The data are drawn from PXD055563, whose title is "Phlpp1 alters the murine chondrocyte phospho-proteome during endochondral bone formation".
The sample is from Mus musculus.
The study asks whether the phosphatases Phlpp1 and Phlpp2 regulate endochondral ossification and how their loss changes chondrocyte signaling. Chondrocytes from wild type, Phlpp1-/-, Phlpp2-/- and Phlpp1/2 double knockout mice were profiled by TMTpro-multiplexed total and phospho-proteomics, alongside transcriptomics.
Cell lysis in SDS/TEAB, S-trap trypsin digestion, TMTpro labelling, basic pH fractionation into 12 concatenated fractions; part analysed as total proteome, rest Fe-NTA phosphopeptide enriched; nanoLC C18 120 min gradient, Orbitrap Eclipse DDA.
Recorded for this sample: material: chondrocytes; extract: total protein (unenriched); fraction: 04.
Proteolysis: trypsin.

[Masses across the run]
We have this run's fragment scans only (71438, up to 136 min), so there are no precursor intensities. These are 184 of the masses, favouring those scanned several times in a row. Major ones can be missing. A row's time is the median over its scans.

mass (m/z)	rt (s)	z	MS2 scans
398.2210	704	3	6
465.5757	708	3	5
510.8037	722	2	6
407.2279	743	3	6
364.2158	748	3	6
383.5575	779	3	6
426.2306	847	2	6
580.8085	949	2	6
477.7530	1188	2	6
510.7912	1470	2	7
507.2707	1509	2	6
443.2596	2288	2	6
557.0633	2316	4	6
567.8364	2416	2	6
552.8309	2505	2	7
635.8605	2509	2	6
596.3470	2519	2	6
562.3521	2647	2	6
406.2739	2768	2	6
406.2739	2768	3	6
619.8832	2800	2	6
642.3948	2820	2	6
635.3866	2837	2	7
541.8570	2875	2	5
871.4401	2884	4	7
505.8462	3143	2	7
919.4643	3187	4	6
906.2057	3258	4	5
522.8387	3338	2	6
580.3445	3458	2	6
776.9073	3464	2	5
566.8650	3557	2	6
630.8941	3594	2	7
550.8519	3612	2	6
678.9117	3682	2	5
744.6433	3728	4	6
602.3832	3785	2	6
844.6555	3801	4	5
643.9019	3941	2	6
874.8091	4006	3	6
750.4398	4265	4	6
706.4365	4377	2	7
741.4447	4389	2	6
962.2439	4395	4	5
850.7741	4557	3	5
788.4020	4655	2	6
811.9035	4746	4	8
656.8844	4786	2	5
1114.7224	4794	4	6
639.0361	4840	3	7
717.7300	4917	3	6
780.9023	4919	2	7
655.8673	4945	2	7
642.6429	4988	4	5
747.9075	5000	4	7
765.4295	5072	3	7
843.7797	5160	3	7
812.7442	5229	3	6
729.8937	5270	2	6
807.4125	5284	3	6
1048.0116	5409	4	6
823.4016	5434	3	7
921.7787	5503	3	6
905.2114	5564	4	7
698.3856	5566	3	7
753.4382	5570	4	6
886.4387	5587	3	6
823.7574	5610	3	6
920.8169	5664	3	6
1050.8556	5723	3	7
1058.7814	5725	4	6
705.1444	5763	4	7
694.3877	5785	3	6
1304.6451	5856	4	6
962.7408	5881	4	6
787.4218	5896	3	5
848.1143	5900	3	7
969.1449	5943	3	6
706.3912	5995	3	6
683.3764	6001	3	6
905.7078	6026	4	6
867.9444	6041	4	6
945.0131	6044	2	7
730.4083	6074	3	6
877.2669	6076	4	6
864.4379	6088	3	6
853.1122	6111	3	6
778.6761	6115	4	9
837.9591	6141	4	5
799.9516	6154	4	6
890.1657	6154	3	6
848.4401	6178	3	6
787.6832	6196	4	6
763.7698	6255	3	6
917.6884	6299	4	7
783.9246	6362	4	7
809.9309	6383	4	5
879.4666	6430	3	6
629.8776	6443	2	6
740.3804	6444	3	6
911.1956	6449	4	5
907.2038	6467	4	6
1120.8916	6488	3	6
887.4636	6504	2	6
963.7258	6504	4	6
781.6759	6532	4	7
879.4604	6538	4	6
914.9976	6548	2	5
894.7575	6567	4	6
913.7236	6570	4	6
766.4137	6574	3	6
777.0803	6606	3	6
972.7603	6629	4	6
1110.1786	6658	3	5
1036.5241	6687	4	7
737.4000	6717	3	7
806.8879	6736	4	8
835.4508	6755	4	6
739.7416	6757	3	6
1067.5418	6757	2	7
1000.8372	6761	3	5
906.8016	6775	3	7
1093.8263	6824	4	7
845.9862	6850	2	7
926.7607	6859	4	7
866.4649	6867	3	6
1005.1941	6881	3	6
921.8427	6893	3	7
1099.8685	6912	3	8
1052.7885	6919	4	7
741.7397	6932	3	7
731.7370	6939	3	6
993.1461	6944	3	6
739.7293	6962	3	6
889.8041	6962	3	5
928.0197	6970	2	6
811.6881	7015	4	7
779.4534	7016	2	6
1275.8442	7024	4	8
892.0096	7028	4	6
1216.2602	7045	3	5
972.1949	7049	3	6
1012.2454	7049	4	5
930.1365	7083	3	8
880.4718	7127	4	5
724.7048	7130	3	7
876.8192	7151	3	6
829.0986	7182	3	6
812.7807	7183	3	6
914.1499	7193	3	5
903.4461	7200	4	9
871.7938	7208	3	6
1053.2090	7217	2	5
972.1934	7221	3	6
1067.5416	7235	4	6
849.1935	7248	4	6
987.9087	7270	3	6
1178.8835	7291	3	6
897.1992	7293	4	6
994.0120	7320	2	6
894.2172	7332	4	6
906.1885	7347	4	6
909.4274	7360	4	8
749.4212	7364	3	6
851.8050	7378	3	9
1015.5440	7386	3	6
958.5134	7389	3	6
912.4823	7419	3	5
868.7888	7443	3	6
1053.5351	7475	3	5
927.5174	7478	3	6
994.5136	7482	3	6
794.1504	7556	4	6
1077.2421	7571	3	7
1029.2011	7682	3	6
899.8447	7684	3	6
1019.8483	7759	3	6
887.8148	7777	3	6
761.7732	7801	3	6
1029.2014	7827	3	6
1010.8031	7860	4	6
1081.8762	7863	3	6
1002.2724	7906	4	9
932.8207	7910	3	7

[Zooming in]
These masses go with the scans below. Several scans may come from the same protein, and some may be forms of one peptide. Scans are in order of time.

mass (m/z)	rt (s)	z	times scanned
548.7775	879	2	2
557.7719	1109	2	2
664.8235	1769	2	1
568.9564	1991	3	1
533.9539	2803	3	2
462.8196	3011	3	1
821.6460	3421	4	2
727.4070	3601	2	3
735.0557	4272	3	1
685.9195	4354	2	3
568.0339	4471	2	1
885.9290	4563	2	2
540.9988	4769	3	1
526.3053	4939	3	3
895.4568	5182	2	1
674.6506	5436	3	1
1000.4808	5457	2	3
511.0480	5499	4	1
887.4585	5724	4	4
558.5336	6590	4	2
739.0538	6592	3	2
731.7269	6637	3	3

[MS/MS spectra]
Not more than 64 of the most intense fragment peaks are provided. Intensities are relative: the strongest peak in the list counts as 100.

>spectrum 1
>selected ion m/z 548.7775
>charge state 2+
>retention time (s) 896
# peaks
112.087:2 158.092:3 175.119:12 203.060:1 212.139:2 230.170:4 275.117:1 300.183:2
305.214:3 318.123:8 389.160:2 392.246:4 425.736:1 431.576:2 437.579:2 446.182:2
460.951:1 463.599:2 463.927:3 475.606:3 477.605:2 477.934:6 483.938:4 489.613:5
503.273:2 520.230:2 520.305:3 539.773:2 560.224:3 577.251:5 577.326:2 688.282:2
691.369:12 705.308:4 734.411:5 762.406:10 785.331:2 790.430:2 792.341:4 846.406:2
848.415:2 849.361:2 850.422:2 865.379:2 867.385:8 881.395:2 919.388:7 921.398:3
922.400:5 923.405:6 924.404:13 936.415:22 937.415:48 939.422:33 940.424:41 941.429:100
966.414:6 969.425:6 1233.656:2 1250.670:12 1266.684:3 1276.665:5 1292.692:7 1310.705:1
Peaks accounted for:
ion	m/z
y1 +R	175.119
y5	520.230
y6 +G	577.251
y7 +Q	705.308
b1 +[TMTpro]-S	392.246
b2 +Q	520.305
b3 +G	577.326
b5 +GG	691.369
b6 +A	762.406
y1-NH3	158.092
y2-NH3	318.123
y3-NH3	389.160
y4-NH3	446.182
y6-NH3	560.224
y7-NH3	688.282
b2-NH3	503.273
a6	734.411
precursor-H2O 2+	539.773
immonium R-NH3	112.087
cleaved tag	305.214
Best hit: [TMTpro]-SQGGGAC[Carbamidomethyl]R (near certain)
Protein: Latent-transforming growth factor beta-binding protein 3 (Ltbp3, Q61810)

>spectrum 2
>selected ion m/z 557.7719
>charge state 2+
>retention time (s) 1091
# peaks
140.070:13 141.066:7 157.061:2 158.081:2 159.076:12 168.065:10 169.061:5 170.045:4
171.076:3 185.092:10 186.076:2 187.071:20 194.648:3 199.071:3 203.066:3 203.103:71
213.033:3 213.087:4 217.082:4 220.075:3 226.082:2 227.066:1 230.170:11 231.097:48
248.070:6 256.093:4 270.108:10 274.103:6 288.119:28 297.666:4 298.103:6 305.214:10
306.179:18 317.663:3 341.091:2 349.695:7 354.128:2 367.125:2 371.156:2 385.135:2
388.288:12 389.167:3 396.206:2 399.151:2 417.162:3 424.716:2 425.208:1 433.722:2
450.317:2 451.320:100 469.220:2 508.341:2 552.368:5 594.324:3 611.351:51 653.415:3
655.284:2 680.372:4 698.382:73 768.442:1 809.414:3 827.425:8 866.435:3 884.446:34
Peaks accounted for:
ion	m/z
y1 +K[TMTpro]	451.320
y2 +C[Carbamidomethyl]	611.351
y3 +S	698.382
y4 +E	827.425
y5 +G	884.446
b2 +TE	231.097
b3 +G	288.119
b4 +E	417.162
y2-NH3	594.324
y3-H2O	680.372
y4-H2O	809.414
y5-H2O	866.435
y5-H2O 2+	433.722
b2-H2O	213.087
b3-H2O	270.108
b4-H2O	399.151
a2	203.103
a4	389.167
internal EG-CO	159.076
internal EG-H2O	169.061
internal EG	187.071
internal ES-H2O	199.071
internal ES	217.082
internal SC[Carbamidomethyl]-CO	220.075
internal SC[Carbamidomethyl]	248.070
internal GES-H2O	256.093
internal GES	274.103
cleaved tag	305.214
Best hit: TEGESC[Carbamidomethyl]K[TMTpro] (near certain)
Protein: Serotransferrin (TF, Q29443, Bos taurus), a common contaminant

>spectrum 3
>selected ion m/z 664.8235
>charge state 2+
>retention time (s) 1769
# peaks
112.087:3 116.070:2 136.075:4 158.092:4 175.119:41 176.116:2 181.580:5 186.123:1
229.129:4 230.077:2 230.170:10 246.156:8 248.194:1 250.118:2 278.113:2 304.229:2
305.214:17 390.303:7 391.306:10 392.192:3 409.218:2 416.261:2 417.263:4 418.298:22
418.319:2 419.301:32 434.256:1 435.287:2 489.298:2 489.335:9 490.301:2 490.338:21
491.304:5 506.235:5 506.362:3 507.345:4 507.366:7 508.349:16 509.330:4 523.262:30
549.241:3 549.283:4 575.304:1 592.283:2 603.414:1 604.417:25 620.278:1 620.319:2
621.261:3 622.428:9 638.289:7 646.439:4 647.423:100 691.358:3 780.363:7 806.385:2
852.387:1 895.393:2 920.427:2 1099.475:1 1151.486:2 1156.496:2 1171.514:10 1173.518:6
Peaks accounted for:
ion	m/z
y1 +R	175.119
y2 +A	246.156
y3 +Y	409.218
y4 +N	523.262
y5 +N[Deamidated]	638.289
y7 +AA	780.363
y8 +D	895.393
b1 +[TMTpro]-E	434.256
b2 +D	549.283
b3 +A	620.319
b4 +A	691.358
b5 +N[Deamidated]	806.385
b6 +N	920.427
y1-NH3	158.092
y2-NH3	229.129
y3-NH3	392.192
y4-NH3	506.235
y5-NH3	621.261
immonium R-NH3	112.087
immonium Y	136.075
cleaved tag	305.214
Best hit: [TMTpro]-EDAAN[Deamidated]NYAR (near certain)
Protein: Tubulin alpha-1B chain (Tuba1b, P05213) (or a close relative)

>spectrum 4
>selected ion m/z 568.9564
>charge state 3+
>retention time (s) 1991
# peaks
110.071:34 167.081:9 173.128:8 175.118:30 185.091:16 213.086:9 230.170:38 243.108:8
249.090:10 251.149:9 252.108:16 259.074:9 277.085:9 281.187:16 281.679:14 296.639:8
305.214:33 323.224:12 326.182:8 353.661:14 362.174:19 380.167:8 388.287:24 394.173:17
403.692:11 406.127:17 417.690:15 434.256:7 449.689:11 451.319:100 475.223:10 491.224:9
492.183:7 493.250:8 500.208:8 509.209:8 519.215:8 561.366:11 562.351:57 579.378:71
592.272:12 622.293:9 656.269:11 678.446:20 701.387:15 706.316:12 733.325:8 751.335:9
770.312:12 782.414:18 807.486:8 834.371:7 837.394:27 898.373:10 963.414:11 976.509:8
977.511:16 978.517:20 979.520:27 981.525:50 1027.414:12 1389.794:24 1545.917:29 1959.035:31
Peaks accounted for:
ion	m/z
y1 +K[TMTpro]	451.319
y2 +Q	579.378
y3 +V	678.446
y4 +E	807.486
b2 +M[Oxidation]E	277.085
b3 +E	406.127
b4 +L	519.215
b5 +H	656.269
b6 +N	770.312
b7 +Q	898.373
b7 2+	449.689
b8 +E	1027.414
y2-H2O	561.366
y2-NH3	562.351
y2-NH3 2+	281.679
b2-CH4SO	213.086
b2-H2O	259.074
b5-CH4SO	592.272
b6-CH4SO	706.316
b7-CH4SO	834.371
b8-CH4SO	963.414
a2	249.090
internal HNQ	380.167
internal LHNQ	493.250
internal HNQE	509.209
immonium H	110.071
cleaved tag	305.214
Best hit: M[Oxidation]EELHNQEVQK[TMTpro] (near certain)
Protein: Non-POU domain-containing octamer-binding protein (Nono, Q99K48)

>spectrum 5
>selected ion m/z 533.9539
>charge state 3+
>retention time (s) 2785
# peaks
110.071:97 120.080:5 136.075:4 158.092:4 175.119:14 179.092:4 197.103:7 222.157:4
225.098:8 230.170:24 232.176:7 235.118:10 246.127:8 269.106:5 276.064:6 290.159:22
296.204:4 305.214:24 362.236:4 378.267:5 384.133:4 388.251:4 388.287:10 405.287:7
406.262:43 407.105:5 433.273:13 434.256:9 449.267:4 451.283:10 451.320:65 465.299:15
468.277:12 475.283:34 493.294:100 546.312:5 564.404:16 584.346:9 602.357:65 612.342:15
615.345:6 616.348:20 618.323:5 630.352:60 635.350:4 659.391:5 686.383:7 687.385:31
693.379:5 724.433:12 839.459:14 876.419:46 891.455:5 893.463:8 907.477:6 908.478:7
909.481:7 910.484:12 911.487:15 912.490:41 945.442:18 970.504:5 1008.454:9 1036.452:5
Peaks accounted for:
ion	m/z
y1 +K[TMTpro]	451.320
y2 +I	564.404
y3 +C[Carbamidomethyl]	724.433
y4 +D	839.459
y5 +M	970.504
b1 +[TMTpro]-T	406.262
b2 +S	493.294
b3 +H	630.352
b5 +MD	876.419
b6 +C[Carbamidomethyl]	1036.452
b2-H2O	475.283
b3-H2O	612.342
a1	378.267
a2	465.299
a3	602.357
a6	1008.454
internal SH-CO	197.103
internal SH	225.098
internal HM	269.106
internal DC[Carbamidomethyl]	276.064
internal HMD	384.133
internal MDC[Carbamidomethyl]	407.105
immonium H	110.071
cleaved tag	305.214
Best hit: [TMTpro]-TSHMDC[Carbamidomethyl]IK[TMTpro] (near certain)
Protein: Serotransferrin (TF, Q29443, Bos taurus), a common contaminant

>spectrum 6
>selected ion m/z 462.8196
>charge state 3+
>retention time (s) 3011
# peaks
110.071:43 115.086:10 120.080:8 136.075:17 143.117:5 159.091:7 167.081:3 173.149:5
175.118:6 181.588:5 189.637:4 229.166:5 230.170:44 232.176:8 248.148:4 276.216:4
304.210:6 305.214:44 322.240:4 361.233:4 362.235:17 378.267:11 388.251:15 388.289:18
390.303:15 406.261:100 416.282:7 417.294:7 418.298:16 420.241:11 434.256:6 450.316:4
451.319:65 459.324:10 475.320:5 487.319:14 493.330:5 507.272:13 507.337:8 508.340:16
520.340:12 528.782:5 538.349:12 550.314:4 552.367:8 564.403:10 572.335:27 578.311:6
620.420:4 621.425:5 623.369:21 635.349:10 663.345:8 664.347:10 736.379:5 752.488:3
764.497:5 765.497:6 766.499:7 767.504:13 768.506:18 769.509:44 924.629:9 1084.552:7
Peaks accounted for: nothing assigned
Best hit: no reliable match

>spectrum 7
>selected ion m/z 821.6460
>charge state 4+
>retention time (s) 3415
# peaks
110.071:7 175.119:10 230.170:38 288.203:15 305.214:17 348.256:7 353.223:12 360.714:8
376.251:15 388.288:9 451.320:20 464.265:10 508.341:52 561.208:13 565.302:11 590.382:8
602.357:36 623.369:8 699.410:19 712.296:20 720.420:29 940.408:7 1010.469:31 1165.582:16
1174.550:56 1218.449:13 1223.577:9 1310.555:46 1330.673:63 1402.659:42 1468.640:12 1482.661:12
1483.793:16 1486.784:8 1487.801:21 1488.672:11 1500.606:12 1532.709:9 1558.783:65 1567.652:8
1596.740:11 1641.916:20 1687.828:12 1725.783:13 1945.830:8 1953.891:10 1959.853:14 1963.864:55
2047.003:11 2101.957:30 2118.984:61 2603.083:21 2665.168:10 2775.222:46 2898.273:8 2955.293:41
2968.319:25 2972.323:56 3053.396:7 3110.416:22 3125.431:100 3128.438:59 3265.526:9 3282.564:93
Peaks accounted for:
ion	m/z
y1 +K[TMTpro]	451.320
y2 +G	508.341
y3 +D	623.369
y4 +P	720.420
y4 2+	360.714
y8	1165.582
y11 +C[Carbamidomethyl]RD	1596.740
y12 +E	1725.783
y14 +ID	1953.891
y20	2665.168
b1 +[TMTpro]-A	376.251
b9	1330.673
b11 +ID	1558.783
b12 +E	1687.828
b15 +C[Carbamidomethyl]RD	2118.984
b3-NH3	602.357
b4-NH3	699.410
b15-NH3	2101.957
a1	348.256
internal DEC[Carbamidomethyl]R	561.208
internal PPIC[Carbamidomethyl]ED	712.296
cleaved tag	305.214
Best hit: [TMTpro]-ASRPPIC[Carbamidomethyl]EDIDEC[Carbamidomethyl]RDPSTC[Carbamidomethyl]PDGK[TMTpro] (very likely)
Protein: Latent-transforming growth factor beta-binding protein 3 (Ltbp3, Q61810)

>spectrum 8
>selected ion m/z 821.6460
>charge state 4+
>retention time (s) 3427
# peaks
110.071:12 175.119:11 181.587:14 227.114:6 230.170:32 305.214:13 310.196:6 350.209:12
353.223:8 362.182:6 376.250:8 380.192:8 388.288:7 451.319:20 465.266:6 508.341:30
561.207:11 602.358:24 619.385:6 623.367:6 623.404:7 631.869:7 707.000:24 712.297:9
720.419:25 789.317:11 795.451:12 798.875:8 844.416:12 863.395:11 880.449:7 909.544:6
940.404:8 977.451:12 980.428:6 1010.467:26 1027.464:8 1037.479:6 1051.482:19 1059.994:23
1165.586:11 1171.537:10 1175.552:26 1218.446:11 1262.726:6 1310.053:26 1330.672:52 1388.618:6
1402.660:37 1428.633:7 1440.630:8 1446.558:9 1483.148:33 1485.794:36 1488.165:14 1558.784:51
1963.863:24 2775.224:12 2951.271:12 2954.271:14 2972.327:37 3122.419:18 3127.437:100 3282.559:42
The same precursor as scan 7 and at about the same time. The peaks in common include scan 7's b1, b9, b11, y1, y2, y3, y4 and y8.
Peaks accounted for:
ion	m/z
y1 +K[TMTpro]	451.319
y2 +G	508.341
y3 +D	623.367
y4 +P	720.419
y5 +C[Carbamidomethyl]	880.449
y8 +PST	1165.586
y11 2+ +C[Carbamidomethyl]RD	798.875
y12 2+ +E	863.395
y14 2+ +ID	977.451
b1 +[TMTpro]-A	376.250
b3 +SR	619.385
b3 2+	310.196
b9	1330.672
b11 +ID	1558.784
b12 2+ +E	844.416
b15 2+ +C[Carbamidomethyl]RD	1059.994
b15 3+	707.000
b21 2+	1388.618
b3-NH3	602.358
b4-NH3 2+	350.209
b6-NH3	909.544
b15-NH3 2+	1051.482
internal DEC[Carbamidomethyl]R	561.207
internal PPIC[Carbamidomethyl]ED	712.297
cleaved tag	305.214
Best hit: [TMTpro]-ASRPPIC[Carbamidomethyl]EDIDEC[Carbamidomethyl]RDPSTC[Carbamidomethyl]PDGK[TMTpro] (near certain)
Protein: Latent-transforming growth factor beta-binding protein 3 (Ltbp3, Q61810)

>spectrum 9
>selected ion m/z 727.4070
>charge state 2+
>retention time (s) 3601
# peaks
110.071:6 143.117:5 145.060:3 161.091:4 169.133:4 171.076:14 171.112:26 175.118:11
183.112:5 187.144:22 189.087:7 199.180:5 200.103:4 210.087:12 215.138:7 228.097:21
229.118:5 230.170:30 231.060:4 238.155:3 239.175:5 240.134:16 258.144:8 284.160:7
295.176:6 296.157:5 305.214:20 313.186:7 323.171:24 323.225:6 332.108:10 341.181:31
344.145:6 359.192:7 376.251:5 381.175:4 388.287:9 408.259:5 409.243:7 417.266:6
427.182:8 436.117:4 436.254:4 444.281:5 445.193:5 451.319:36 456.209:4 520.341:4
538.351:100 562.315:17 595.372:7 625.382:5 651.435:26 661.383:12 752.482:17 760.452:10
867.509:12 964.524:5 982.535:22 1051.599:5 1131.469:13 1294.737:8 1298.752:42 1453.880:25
Peaks accounted for:
ion	m/z
y1 +K[TMTpro]	451.319
y2 +S	538.351
y3 +I	651.435
y4 +T	752.482
y5 +D	867.509
y6 +D	982.535
b2 +IG	171.112
b3 +S	258.144
b4 +T	359.192
y2-H2O	520.341
y6-H2O	964.524
b3-H2O	240.134
b4-H2O	341.181
a2	143.117
internal DDT	332.108
internal IDD	344.145
internal TIDD	445.193
cleaved tag	305.214
Best hit: IGSTIDDTISK[TMTpro] (near certain)
Protein: Clathrin interactor 1 (Clint1, Q99KN9)

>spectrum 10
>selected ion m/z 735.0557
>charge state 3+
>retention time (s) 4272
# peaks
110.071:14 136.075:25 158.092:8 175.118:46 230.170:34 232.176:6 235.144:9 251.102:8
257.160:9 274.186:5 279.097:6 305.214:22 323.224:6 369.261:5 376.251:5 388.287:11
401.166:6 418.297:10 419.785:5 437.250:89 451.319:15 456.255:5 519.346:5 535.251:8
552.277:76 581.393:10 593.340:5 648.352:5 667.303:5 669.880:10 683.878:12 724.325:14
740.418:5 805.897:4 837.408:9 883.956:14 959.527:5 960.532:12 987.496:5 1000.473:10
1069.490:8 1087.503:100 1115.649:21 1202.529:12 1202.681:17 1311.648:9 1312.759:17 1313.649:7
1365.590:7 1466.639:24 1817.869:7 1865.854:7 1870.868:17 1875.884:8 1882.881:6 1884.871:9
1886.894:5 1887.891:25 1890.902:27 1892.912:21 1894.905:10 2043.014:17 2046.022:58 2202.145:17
Peaks accounted for:
ion	m/z
y1 +R	175.118
y2 +V	274.186
y3 +Y	437.250
y4 +D	552.277
y5 +D	667.303
y6 +G	724.325
y7 +L	837.408
y8 +Y	1000.473
y9 +S	1087.503
y10 +D	1202.529
y11 +Y	1365.590
y12 +T	1466.639
b1 2+ +[TMTpro]-K[TMTpro]	369.261
b2 2+ +T	419.785
b6 2+	683.878
b7 2+ +L	740.418
b10 2+ +GDD	883.956
y1-NH3	158.092
y2-NH3	257.160
y4-NH3	535.251
y9-H2O	1069.490
b5-H2O 2+	593.340
internal SY	251.102
internal YD	279.097
internal LGDD	401.166
immonium Y	136.075
cleaved tag	305.214
Best hit: [TMTpro]-K[TMTpro]TYDSYLGDDYVR (near certain)
Protein: Serotransferrin (TF, Q29443, Bos taurus), a common contaminant

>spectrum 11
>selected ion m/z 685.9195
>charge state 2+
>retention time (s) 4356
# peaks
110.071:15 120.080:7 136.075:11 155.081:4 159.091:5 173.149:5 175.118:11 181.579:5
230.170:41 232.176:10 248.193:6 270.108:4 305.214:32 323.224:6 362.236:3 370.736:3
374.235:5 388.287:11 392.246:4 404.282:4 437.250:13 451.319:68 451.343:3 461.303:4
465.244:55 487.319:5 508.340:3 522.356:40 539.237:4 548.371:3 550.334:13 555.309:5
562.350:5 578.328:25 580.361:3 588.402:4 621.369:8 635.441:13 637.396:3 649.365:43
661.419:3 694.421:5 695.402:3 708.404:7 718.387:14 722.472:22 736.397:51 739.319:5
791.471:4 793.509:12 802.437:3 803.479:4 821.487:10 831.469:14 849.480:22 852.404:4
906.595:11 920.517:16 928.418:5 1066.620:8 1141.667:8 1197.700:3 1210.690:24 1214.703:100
Peaks accounted for:
ion	m/z
y1 +K[TMTpro]	451.319
y2 +A	522.356
y3 +I	635.441
y4 +S	722.472
y5 +A	793.509
y6 +L	906.595
b1 +[TMTpro]-C[Carbamidomethyl]	465.244
b2 +L	578.328
b3 +A	649.365
b4 +S	736.397
b5 +I	849.480
b6 +A	920.517
b4-H2O	718.387
b5-H2O	831.469
a1	437.250
a2	550.334
a3	621.369
a4	708.404
a5	821.487
cleaved tag	305.214
Best hit: [TMTpro]-C[Carbamidomethyl]LASIAK[TMTpro] (near certain)
Protein: Serotransferrin (TF, Q29443, Bos taurus), a common contaminant

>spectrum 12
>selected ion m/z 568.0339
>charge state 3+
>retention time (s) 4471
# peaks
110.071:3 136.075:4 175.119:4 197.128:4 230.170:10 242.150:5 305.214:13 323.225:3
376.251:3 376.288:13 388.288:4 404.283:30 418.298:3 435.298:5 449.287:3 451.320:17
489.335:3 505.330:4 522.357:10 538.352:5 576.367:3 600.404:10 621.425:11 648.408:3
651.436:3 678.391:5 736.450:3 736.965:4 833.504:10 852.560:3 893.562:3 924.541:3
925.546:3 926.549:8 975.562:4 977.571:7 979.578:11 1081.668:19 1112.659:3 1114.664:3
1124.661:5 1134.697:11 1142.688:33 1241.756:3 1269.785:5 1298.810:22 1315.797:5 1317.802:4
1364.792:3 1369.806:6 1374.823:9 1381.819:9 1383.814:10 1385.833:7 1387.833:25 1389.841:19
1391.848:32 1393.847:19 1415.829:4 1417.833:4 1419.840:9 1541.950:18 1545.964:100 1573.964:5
Peaks accounted for:
ion	m/z
y1 +K[TMTpro]	451.320
y2 +A	522.357
y3 +V	621.425
y4 +D	736.450
y5 +P	833.504
y9	1298.810
b1 +[TMTpro]-V	404.283
b3 +PV	600.404
b5 2+ +IR	435.298
b7 +PD	1081.668
y2-NH3	505.330
b5-NH3	852.560
a1	376.288
internal PVIRPD	678.391
cleaved tag	305.214
Best hit: [TMTpro]-VPVIRPDVAK[TMTpro] (near certain)
Protein: Propionyl-CoA carboxylase alpha chain, mitochondrial (Pcca, Q91ZA3)

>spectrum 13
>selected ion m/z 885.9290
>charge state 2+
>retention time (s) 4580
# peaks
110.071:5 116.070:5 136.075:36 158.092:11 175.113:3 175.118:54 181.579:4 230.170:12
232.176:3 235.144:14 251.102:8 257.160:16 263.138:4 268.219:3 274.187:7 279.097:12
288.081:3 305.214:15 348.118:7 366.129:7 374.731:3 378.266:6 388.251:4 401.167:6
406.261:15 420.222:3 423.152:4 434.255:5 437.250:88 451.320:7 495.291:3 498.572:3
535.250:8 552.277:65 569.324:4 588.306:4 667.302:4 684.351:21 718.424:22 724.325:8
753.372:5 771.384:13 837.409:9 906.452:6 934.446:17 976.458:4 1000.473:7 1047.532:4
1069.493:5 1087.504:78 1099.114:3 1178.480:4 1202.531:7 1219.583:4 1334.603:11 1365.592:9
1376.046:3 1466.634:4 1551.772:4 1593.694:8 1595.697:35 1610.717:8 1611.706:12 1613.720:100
Against scan 10, this peptide measures about 432.30 Da lighter. Shared peaks include scan 10's y4, y5, y6, y7, y8, y9, y10 and y11.
Peaks accounted for:
ion	m/z
y1 +R	175.118
y2 +V	274.187
y3 +Y	437.250
y4 +D	552.277
y5 +D	667.302
y6 +G	724.325
y7 +L	837.409
y8 +Y	1000.473
y9 +S	1087.504
y10 +D	1202.531
y11 +Y	1365.592
b1 +[TMTpro]-T	406.261
b2 +Y	569.324
b3 +D	684.351
b4 +S	771.384
b5 +Y	934.446
b6 +L	1047.532
b8 +GD	1219.583
b9 +D	1334.603
y1-NH3	158.092
y2-NH3	257.160
y3-NH3	420.222
y4-NH3	535.250
y9-H2O	1069.493
b4-H2O	753.372
a1	378.266
a5	906.452
internal YV-CO	235.144
internal SY	251.102
internal YV	263.138
internal YD	279.097
internal GDD	288.081
internal YDS-H2O	348.118
internal YDS	366.129
internal LGDD	401.167
immonium Y	136.075
cleaved tag	305.214
Best hit: [TMTpro]-TYDSYLGDDYVR (near certain)
Protein: Serotransferrin (TF, Q29443, Bos taurus), a common contaminant

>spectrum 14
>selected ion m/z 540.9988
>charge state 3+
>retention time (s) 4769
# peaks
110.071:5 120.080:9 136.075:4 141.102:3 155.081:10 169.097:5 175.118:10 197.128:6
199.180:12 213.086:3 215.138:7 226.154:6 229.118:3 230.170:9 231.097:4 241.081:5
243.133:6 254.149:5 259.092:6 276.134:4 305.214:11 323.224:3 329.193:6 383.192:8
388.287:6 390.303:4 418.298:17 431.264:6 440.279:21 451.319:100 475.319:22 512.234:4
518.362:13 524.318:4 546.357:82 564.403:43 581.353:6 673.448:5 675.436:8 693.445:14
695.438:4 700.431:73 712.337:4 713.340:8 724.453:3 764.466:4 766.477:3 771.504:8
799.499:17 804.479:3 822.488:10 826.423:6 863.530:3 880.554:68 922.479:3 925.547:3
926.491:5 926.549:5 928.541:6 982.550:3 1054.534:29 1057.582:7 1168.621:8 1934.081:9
Peaks accounted for:
ion	m/z
y1 +K[TMTpro]	451.319
y2 +I	564.403
y3 +E	693.445
y4 +E	822.488
b1 +[TMTpro]-I	418.298
b2 +G	475.319
b3 +A	546.357
b5 +PG	700.431
b6 +V	799.499
b7 +E	928.541
b8 +E	1057.582
y3-H2O	675.436
y4-H2O	804.479
a1	390.303
a3	518.362
a6	771.504
internal AP-CO	141.102
internal PG	155.081
internal AP	169.097
internal EI-CO	215.138
internal VE	229.118
internal EE-CO	231.097
internal EE-H2O	241.081
internal EI	243.133
internal PGV	254.149
internal EE	259.092
internal PGVE	383.192
internal PGVEE	512.234
cleaved tag	305.214
Best hit: [TMTpro]-IGAPGVEEIK[TMTpro] (near certain)
Protein: Serine/threonine-protein kinase 38 (Stk38, Q91VJ4)

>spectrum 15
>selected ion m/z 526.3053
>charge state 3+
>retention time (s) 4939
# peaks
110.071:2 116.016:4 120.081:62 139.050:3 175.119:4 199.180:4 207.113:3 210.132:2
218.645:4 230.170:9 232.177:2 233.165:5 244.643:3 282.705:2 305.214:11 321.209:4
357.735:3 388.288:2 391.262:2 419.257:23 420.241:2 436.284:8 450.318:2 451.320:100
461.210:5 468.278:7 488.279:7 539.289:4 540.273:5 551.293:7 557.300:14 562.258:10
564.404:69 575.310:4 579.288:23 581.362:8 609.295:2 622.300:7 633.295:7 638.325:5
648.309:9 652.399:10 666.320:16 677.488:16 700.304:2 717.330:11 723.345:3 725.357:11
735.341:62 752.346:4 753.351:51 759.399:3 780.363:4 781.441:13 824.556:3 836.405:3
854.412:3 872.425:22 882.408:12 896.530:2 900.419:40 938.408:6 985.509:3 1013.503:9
Peaks accounted for:
ion	m/z
y1 +K[TMTpro]	451.320
y2 +I	564.404
y2 2+	282.705
y3 +L	677.488
y4 +F	824.556
b1 +[TMTpro]-N	419.257
b2 +C[Carbamidomethyl]	579.288
b3 +S	666.320
b4 +S	753.351
b5 +F	900.419
b6 +L	1013.503
b2-NH3	562.258
b3-H2O	648.309
b4-H2O	735.341
b5-H2O	882.408
a1	391.262
a2	551.293
a3	638.325
a4	725.357
a5	872.425
a6	985.509
immonium F	120.081
cleaved tag	305.214
Best hit: [TMTpro]-NC[Carbamidomethyl]SSFLIK[TMTpro] (near certain)
Protein: Large ribosomal subunit protein eL28 (Rpl28, P41105)

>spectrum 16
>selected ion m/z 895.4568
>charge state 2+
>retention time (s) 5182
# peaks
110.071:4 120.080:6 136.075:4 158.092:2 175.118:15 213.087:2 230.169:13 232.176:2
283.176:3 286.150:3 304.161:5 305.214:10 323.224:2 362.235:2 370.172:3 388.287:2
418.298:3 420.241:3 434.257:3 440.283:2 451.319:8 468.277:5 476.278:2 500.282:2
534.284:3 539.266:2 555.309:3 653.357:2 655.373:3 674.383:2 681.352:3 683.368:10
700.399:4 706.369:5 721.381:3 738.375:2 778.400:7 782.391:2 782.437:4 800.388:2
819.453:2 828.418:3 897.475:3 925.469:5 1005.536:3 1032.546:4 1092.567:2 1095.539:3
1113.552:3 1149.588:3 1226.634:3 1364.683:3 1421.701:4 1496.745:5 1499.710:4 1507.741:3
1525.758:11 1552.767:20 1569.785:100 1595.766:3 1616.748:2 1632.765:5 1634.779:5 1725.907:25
Peaks accounted for:
ion	m/z
y1 +R	175.118
y2 +E	304.161
b1 +[TMTpro]-G	362.235
b3 +GG	476.278
b6 +TGS	721.381
b7 +G	778.400
b8 +F	925.469
b10 +TS	1113.552
b11 +L	1226.634
y1-NH3	158.092
y2-H2O	286.150
y4-CH4SO	500.282
y6-CH4SO	700.399
y9-CH4SO	1005.536
y10-CH4SO	1092.567
y11-CH4SO	1149.588
y14-CH4SO	1364.683
b10-H2O	1095.539
a8	897.475
immonium F	120.080
cleaved tag	305.214
Best hit: [TMTpro]-GGGTGSGFTSLLM[Oxidation]ER (near certain)
Protein: Tubulin alpha-1B chain (Tuba1b, P05213) (or a close relative)

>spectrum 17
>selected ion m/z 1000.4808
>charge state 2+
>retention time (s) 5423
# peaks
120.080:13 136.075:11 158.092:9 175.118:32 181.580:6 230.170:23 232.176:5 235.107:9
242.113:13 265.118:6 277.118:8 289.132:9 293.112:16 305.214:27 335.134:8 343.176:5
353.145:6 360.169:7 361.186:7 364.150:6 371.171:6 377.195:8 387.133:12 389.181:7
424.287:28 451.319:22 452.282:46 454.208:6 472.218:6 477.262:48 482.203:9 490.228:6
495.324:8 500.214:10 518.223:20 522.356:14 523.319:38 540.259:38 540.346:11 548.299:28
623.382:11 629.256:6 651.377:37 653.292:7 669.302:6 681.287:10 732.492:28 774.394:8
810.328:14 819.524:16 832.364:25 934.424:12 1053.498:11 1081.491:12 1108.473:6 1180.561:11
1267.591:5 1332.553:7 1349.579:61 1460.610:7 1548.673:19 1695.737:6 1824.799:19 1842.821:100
Peaks accounted for:
ion	m/z
y1 +R	175.118
y3 +AM	377.195
y4 +Y	540.259
y5 +E	669.302
y6 +Y	832.364
y8 +FE	1108.473
y11 +PGS	1349.579
y13 +AQ	1548.673
b1 +[TMTpro]-F	452.282
b2 +A	523.319
b3 +Q	651.377
y1-NH3	158.092
y2-NH3	289.132
y3-NH3	360.169
y11-NH3	1332.553
y12-NH3	1460.610
a1	424.287
a2	495.324
a3	623.382
internal SF	235.107
internal PGS	242.113
internal EY-CO	265.118
internal FE	277.118
internal EY	293.112
internal SFE	364.150
internal PGSF	389.181
internal PGSFE	518.223
internal PGSFEY	681.287
immonium F	120.080
immonium Y	136.075
cleaved tag	305.214
Best hit: [TMTpro]-FAQPGSFEYEYAMR (near certain)
Protein: Non-POU domain-containing octamer-binding protein (Nono, Q99K48)

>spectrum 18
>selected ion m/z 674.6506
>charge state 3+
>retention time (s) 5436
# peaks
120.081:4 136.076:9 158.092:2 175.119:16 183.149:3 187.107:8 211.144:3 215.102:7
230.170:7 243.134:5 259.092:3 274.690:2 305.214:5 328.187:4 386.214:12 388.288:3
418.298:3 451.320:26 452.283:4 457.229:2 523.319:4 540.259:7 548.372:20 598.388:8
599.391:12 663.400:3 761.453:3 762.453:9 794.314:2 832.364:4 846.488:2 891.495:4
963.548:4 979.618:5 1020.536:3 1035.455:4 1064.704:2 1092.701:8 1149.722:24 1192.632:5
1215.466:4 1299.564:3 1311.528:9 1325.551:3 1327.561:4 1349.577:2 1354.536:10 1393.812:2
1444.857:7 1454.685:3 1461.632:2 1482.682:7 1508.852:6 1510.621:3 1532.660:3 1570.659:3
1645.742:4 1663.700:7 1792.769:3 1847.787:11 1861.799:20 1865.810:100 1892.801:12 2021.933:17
Peaks accounted for:
ion	m/z
y1 +R	175.119
y4 +YAM	540.259
y6 +YE	832.364
y13	1570.659
b1 +[TMTpro]-F	452.283
b2 +A	523.319
b10	1482.682
b11 +Y	1645.742
y1-NH3	158.092
y11-NH3	1354.536
a10	1454.685
precursor	2021.933
immonium F	120.081
immonium Y	136.076
cleaved tag	305.214
Best hit: [TMTpro]-FAQPGSFEYEYAMR + a sodium ion in place of a proton (+21.982 Da) (site open) (toss-up)
Protein: Non-POU domain-containing octamer-binding protein (Nono, Q99K48), if the peptide is right

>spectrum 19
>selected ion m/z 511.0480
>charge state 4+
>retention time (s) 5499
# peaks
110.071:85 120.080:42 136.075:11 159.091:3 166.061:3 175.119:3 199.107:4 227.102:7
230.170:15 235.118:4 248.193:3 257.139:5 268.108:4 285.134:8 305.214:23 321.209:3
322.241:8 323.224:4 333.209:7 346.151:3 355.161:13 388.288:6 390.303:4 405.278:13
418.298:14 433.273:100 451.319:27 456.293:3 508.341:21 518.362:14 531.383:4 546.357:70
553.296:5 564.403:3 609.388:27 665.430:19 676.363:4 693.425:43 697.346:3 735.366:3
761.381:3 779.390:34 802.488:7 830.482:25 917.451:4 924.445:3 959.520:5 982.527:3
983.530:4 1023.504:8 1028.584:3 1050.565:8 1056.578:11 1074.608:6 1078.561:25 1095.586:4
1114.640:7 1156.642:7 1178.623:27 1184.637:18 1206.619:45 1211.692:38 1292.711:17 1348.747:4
Peaks accounted for:
ion	m/z
y1 +K[TMTpro]	451.319
y2 +G	508.341
y3 +T	609.388
y7	1114.640
y8 +P	1211.692
y9 +H	1348.747
b1 +[TMTpro]-Q	433.273
b2 +L	546.357
b3 +F	693.425
b4 +H	830.482
b6 +PE[Cation:Na]	1078.561
b7 +Q	1206.619
a1	405.278
a2	518.362
a3	665.430
a4	802.488
a6	1050.565
a7	1178.623
internal HP	235.118
internal FH-CO	257.139
internal FH	285.134
immonium H	110.071
immonium F	120.080
cleaved tag	305.214
Best hit: [TMTpro]-QLFHPEQLITGK[TMTpro] and a sodium ion in place of a proton (+21.982 Da), position not fixed by the fragments (very likely)
Protein: Tubulin alpha-1B chain (Tuba1b, P05213) (or a close relative)

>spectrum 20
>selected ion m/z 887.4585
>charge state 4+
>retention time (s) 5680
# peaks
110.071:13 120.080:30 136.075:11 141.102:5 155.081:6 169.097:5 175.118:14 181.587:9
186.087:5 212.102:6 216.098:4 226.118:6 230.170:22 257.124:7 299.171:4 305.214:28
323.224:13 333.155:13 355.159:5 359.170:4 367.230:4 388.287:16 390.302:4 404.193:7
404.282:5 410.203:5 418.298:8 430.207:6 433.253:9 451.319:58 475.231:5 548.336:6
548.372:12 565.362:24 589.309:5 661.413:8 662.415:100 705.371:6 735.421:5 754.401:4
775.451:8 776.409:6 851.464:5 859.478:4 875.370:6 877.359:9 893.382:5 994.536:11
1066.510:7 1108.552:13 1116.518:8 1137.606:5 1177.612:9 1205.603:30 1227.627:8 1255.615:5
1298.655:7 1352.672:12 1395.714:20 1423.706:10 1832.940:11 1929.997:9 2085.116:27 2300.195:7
Peaks accounted for:
ion	m/z
y1 +K[TMTpro]	451.319
y2 +N	565.362
y3 +P	662.415
y4 2+ +A	367.230
y16 2+	994.536
y17 +P	2085.116
y20 +GGT	2300.195
b3 +FGQ	333.155
b4 +A	404.193
b5 +A	475.231
b9	893.382
b25 2+	1205.603
y2-NH3	548.336
b9-H2O	875.370
b12-H2O	1116.518
internal PA-CO	141.102
internal PG	155.081
internal PA	169.097
internal GQ	186.087
internal PN	212.102
internal GGT	216.098
internal APG	226.118
internal GQA	257.124
internal GIGA	299.171
internal PGAE	355.159
internal PAFN	430.207
immonium F	120.080
cleaved tag	305.214
Best hit: FGQAATMEGIGAIGGTPPAFNRPAPGAEFAPNK[TMTpro] (very likely)
Protein: Non-POU domain-containing octamer-binding protein (Nono, Q99K48)

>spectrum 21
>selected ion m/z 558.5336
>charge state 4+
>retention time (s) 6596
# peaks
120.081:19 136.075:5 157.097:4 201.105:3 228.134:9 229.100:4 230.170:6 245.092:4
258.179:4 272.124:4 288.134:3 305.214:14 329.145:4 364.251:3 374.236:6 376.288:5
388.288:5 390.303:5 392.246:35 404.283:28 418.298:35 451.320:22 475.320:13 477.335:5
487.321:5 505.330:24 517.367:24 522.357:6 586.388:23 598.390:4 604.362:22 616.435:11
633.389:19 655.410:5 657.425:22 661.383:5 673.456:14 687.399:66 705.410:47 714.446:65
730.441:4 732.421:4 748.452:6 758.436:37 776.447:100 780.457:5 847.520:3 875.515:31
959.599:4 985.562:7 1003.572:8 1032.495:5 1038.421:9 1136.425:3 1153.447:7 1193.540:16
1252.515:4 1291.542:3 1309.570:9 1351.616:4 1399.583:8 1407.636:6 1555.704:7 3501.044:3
Peaks accounted for:
ion	m/z
y1 +K[TMTpro]	451.320
y2 +F	598.390
y3 +G	655.410
b1 +[TMTpro]-S	392.246
b2 +I	505.330
b3 +Q	633.389
b4 +F	780.457
b6 +VD[Cation:Ca]	1032.495
b2-H2O	487.321
a1	364.251
a2	477.335
immonium F	120.081
cleaved tag	305.214
Best hit: [TMTpro]-SIQFVDWC[Carbamidomethyl]PTGFK[TMTpro] + a calcium ion in place of two protons (+37.947 Da) (site open) (very likely)
Protein: Tubulin alpha-1B chain (Tuba1b, P05213) (or a close relative)

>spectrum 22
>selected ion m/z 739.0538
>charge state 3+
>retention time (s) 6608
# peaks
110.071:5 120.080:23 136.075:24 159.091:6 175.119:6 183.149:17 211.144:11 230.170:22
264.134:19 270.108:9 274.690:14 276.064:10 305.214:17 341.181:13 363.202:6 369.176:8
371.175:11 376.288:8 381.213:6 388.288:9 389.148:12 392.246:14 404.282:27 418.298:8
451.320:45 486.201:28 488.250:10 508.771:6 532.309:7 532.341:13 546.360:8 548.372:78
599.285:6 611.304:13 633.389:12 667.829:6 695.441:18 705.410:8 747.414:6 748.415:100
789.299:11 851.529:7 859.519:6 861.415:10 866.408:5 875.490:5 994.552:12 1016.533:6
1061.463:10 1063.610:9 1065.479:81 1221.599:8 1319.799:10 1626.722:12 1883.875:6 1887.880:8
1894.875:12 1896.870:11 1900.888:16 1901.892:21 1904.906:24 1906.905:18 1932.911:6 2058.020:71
Peaks accounted for: nothing assigned
Best hit: no confident match

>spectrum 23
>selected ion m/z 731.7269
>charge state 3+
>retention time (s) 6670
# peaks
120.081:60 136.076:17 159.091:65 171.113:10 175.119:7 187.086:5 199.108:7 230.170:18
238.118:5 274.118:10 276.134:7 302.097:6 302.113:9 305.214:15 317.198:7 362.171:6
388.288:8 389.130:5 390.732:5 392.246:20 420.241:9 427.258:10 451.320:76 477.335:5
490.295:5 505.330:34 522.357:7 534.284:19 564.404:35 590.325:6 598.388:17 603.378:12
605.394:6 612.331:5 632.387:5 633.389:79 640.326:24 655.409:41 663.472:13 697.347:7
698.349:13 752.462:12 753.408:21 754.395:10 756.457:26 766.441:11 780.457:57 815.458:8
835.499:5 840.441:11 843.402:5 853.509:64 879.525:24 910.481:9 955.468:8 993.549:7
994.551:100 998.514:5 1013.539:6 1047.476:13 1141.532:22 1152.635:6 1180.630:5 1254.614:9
Relative to scan 21, the neutral mass is about 37.95 Da lighter. Recurring here: that scan's b1, b2, b3, b4, y1, y2 and y3. Shifted by that mass: scan 21's b6 to 994.551.
Peaks accounted for:
ion	m/z
y1 +K[TMTpro]	451.320
y2 +F	598.388
y3 +G	655.409
y4 +T	756.457
y5 +P	853.509
y5 2+	427.258
y6 +C[Carbamidomethyl]	1013.539
b1 +[TMTpro]-S	392.246
b2 +I	505.330
b3 +Q	633.389
b4 +F	780.457
b5 +V	879.525
b6 +D	994.551
b7 +W	1180.630
y5-H2O	835.499
y9-H2O 2+	698.349
a2	477.335
a3	605.394
a4	752.462
a7	1152.635
internal PT-CO	171.113
internal PT	199.108
internal DW-CO	274.118
internal QF	276.134
internal DW	302.113
internal FVD	362.171
immonium F	120.081
immonium W	159.091
cleaved tag	305.214
Best hit: [TMTpro]-SIQFVDWC[Carbamidomethyl]PTGFK[TMTpro] (near certain)
Protein: Tubulin alpha-1B chain (Tuba1b, P05213) (or a close relative)

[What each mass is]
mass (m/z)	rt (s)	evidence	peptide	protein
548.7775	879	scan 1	[TMTpro]-SQGGGAC[Carbamidomethyl]R	Ltbp3
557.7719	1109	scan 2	TEGESC[Carbamidomethyl]K[TMTpro]	TF of Bos taurus, a contaminant
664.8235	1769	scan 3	[TMTpro]-EDAAN[Deamidated]NYAR	Tuba1b (or a close relative)
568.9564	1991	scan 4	M[Oxidation]EELHNQEVQK[TMTpro]	Nono
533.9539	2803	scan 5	[TMTpro]-TSHMDC[Carbamidomethyl]IK[TMTpro]	TF of Bos taurus, a contaminant
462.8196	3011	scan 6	not assigned	-
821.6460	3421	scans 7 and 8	[TMTpro]-ASRPPIC[Carbamidomethyl]EDIDEC[Carbamidomethyl]RDPSTC[Carbamidomethyl]PDGK[TMTpro]	Ltbp3
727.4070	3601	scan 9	IGSTIDDTISK[TMTpro]	Clint1
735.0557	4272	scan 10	[TMTpro]-K[TMTpro]TYDSYLGDDYVR	TF of Bos taurus, a contaminant
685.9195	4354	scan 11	[TMTpro]-C[Carbamidomethyl]LASIAK[TMTpro]	TF of Bos taurus, a contaminant
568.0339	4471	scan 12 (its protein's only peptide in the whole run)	[TMTpro]-VPVIRPDVAK[TMTpro]	Pcca (rests on one peptide)
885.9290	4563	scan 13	[TMTpro]-TYDSYLGDDYVR	TF of Bos taurus, a contaminant
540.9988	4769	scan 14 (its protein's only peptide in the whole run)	[TMTpro]-IGAPGVEEIK[TMTpro]	Stk38 (rests on one peptide)
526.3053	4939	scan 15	[TMTpro]-NC[Carbamidomethyl]SSFLIK[TMTpro]	Rpl28
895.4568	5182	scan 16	[TMTpro]-GGGTGSGFTSLLM[Oxidation]ER	Tuba1b (or a close relative)
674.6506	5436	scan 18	[TMTpro]-FAQPGSFEYEYAMR with a sodium ion in place of a proton (+21.982 Da); the site is not settled (only a guess)	Nono, if the peptide is right
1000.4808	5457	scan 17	[TMTpro]-FAQPGSFEYEYAMR	Nono
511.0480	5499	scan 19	[TMTpro]-QLFHPEQLITGK[TMTpro] plus a sodium ion in place of a proton (+21.982 Da), site not determined	Tuba1b (or a close relative)
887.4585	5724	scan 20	FGQAATMEGIGAIGGTPPAFNRPAPGAEFAPNK[TMTpro]	Nono
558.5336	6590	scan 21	[TMTpro]-SIQFVDWC[Carbamidomethyl]PTGFK[TMTpro] with a calcium ion in place of two protons (+37.947 Da) (unlocalised)	Tuba1b (or a close relative)
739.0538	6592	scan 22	not assigned	-
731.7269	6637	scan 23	[TMTpro]-SIQFVDWC[Carbamidomethyl]PTGFK[TMTpro]	Tuba1b (or a close relative)

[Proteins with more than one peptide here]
- Scans 1, 7 and 8: 2 peptides of Latent-transforming growth factor beta-binding protein 3 (Ltbp3, Q61810). These scans cover residues 692-714 and 733-740 of its 1253 residues.
- Scans 2, 5, 10, 11 and 13: 5 peptides of Serotransferrin (TF, Q29443, Bos taurus), a common contaminant. These scans cover residues 61-68, 436-442 and 663-682 of its 704 residues.
- Scans 3, 16, 19, 21 and 23: 4 peptides of Tubulin alpha-1B chain (Tuba1b, P05213). These scans cover residues 85-105, 142-156 and 340-352 of its 451 residues. Each could also come from a close relative.
- Scans 4, 17 and 20: 3 peptides of Non-POU domain-containing octamer-binding protein (Nono, Q99K48). These scans cover residues 259-272, 328-338 and 437-469 of its 473 residues. Scan 18 may belong here too.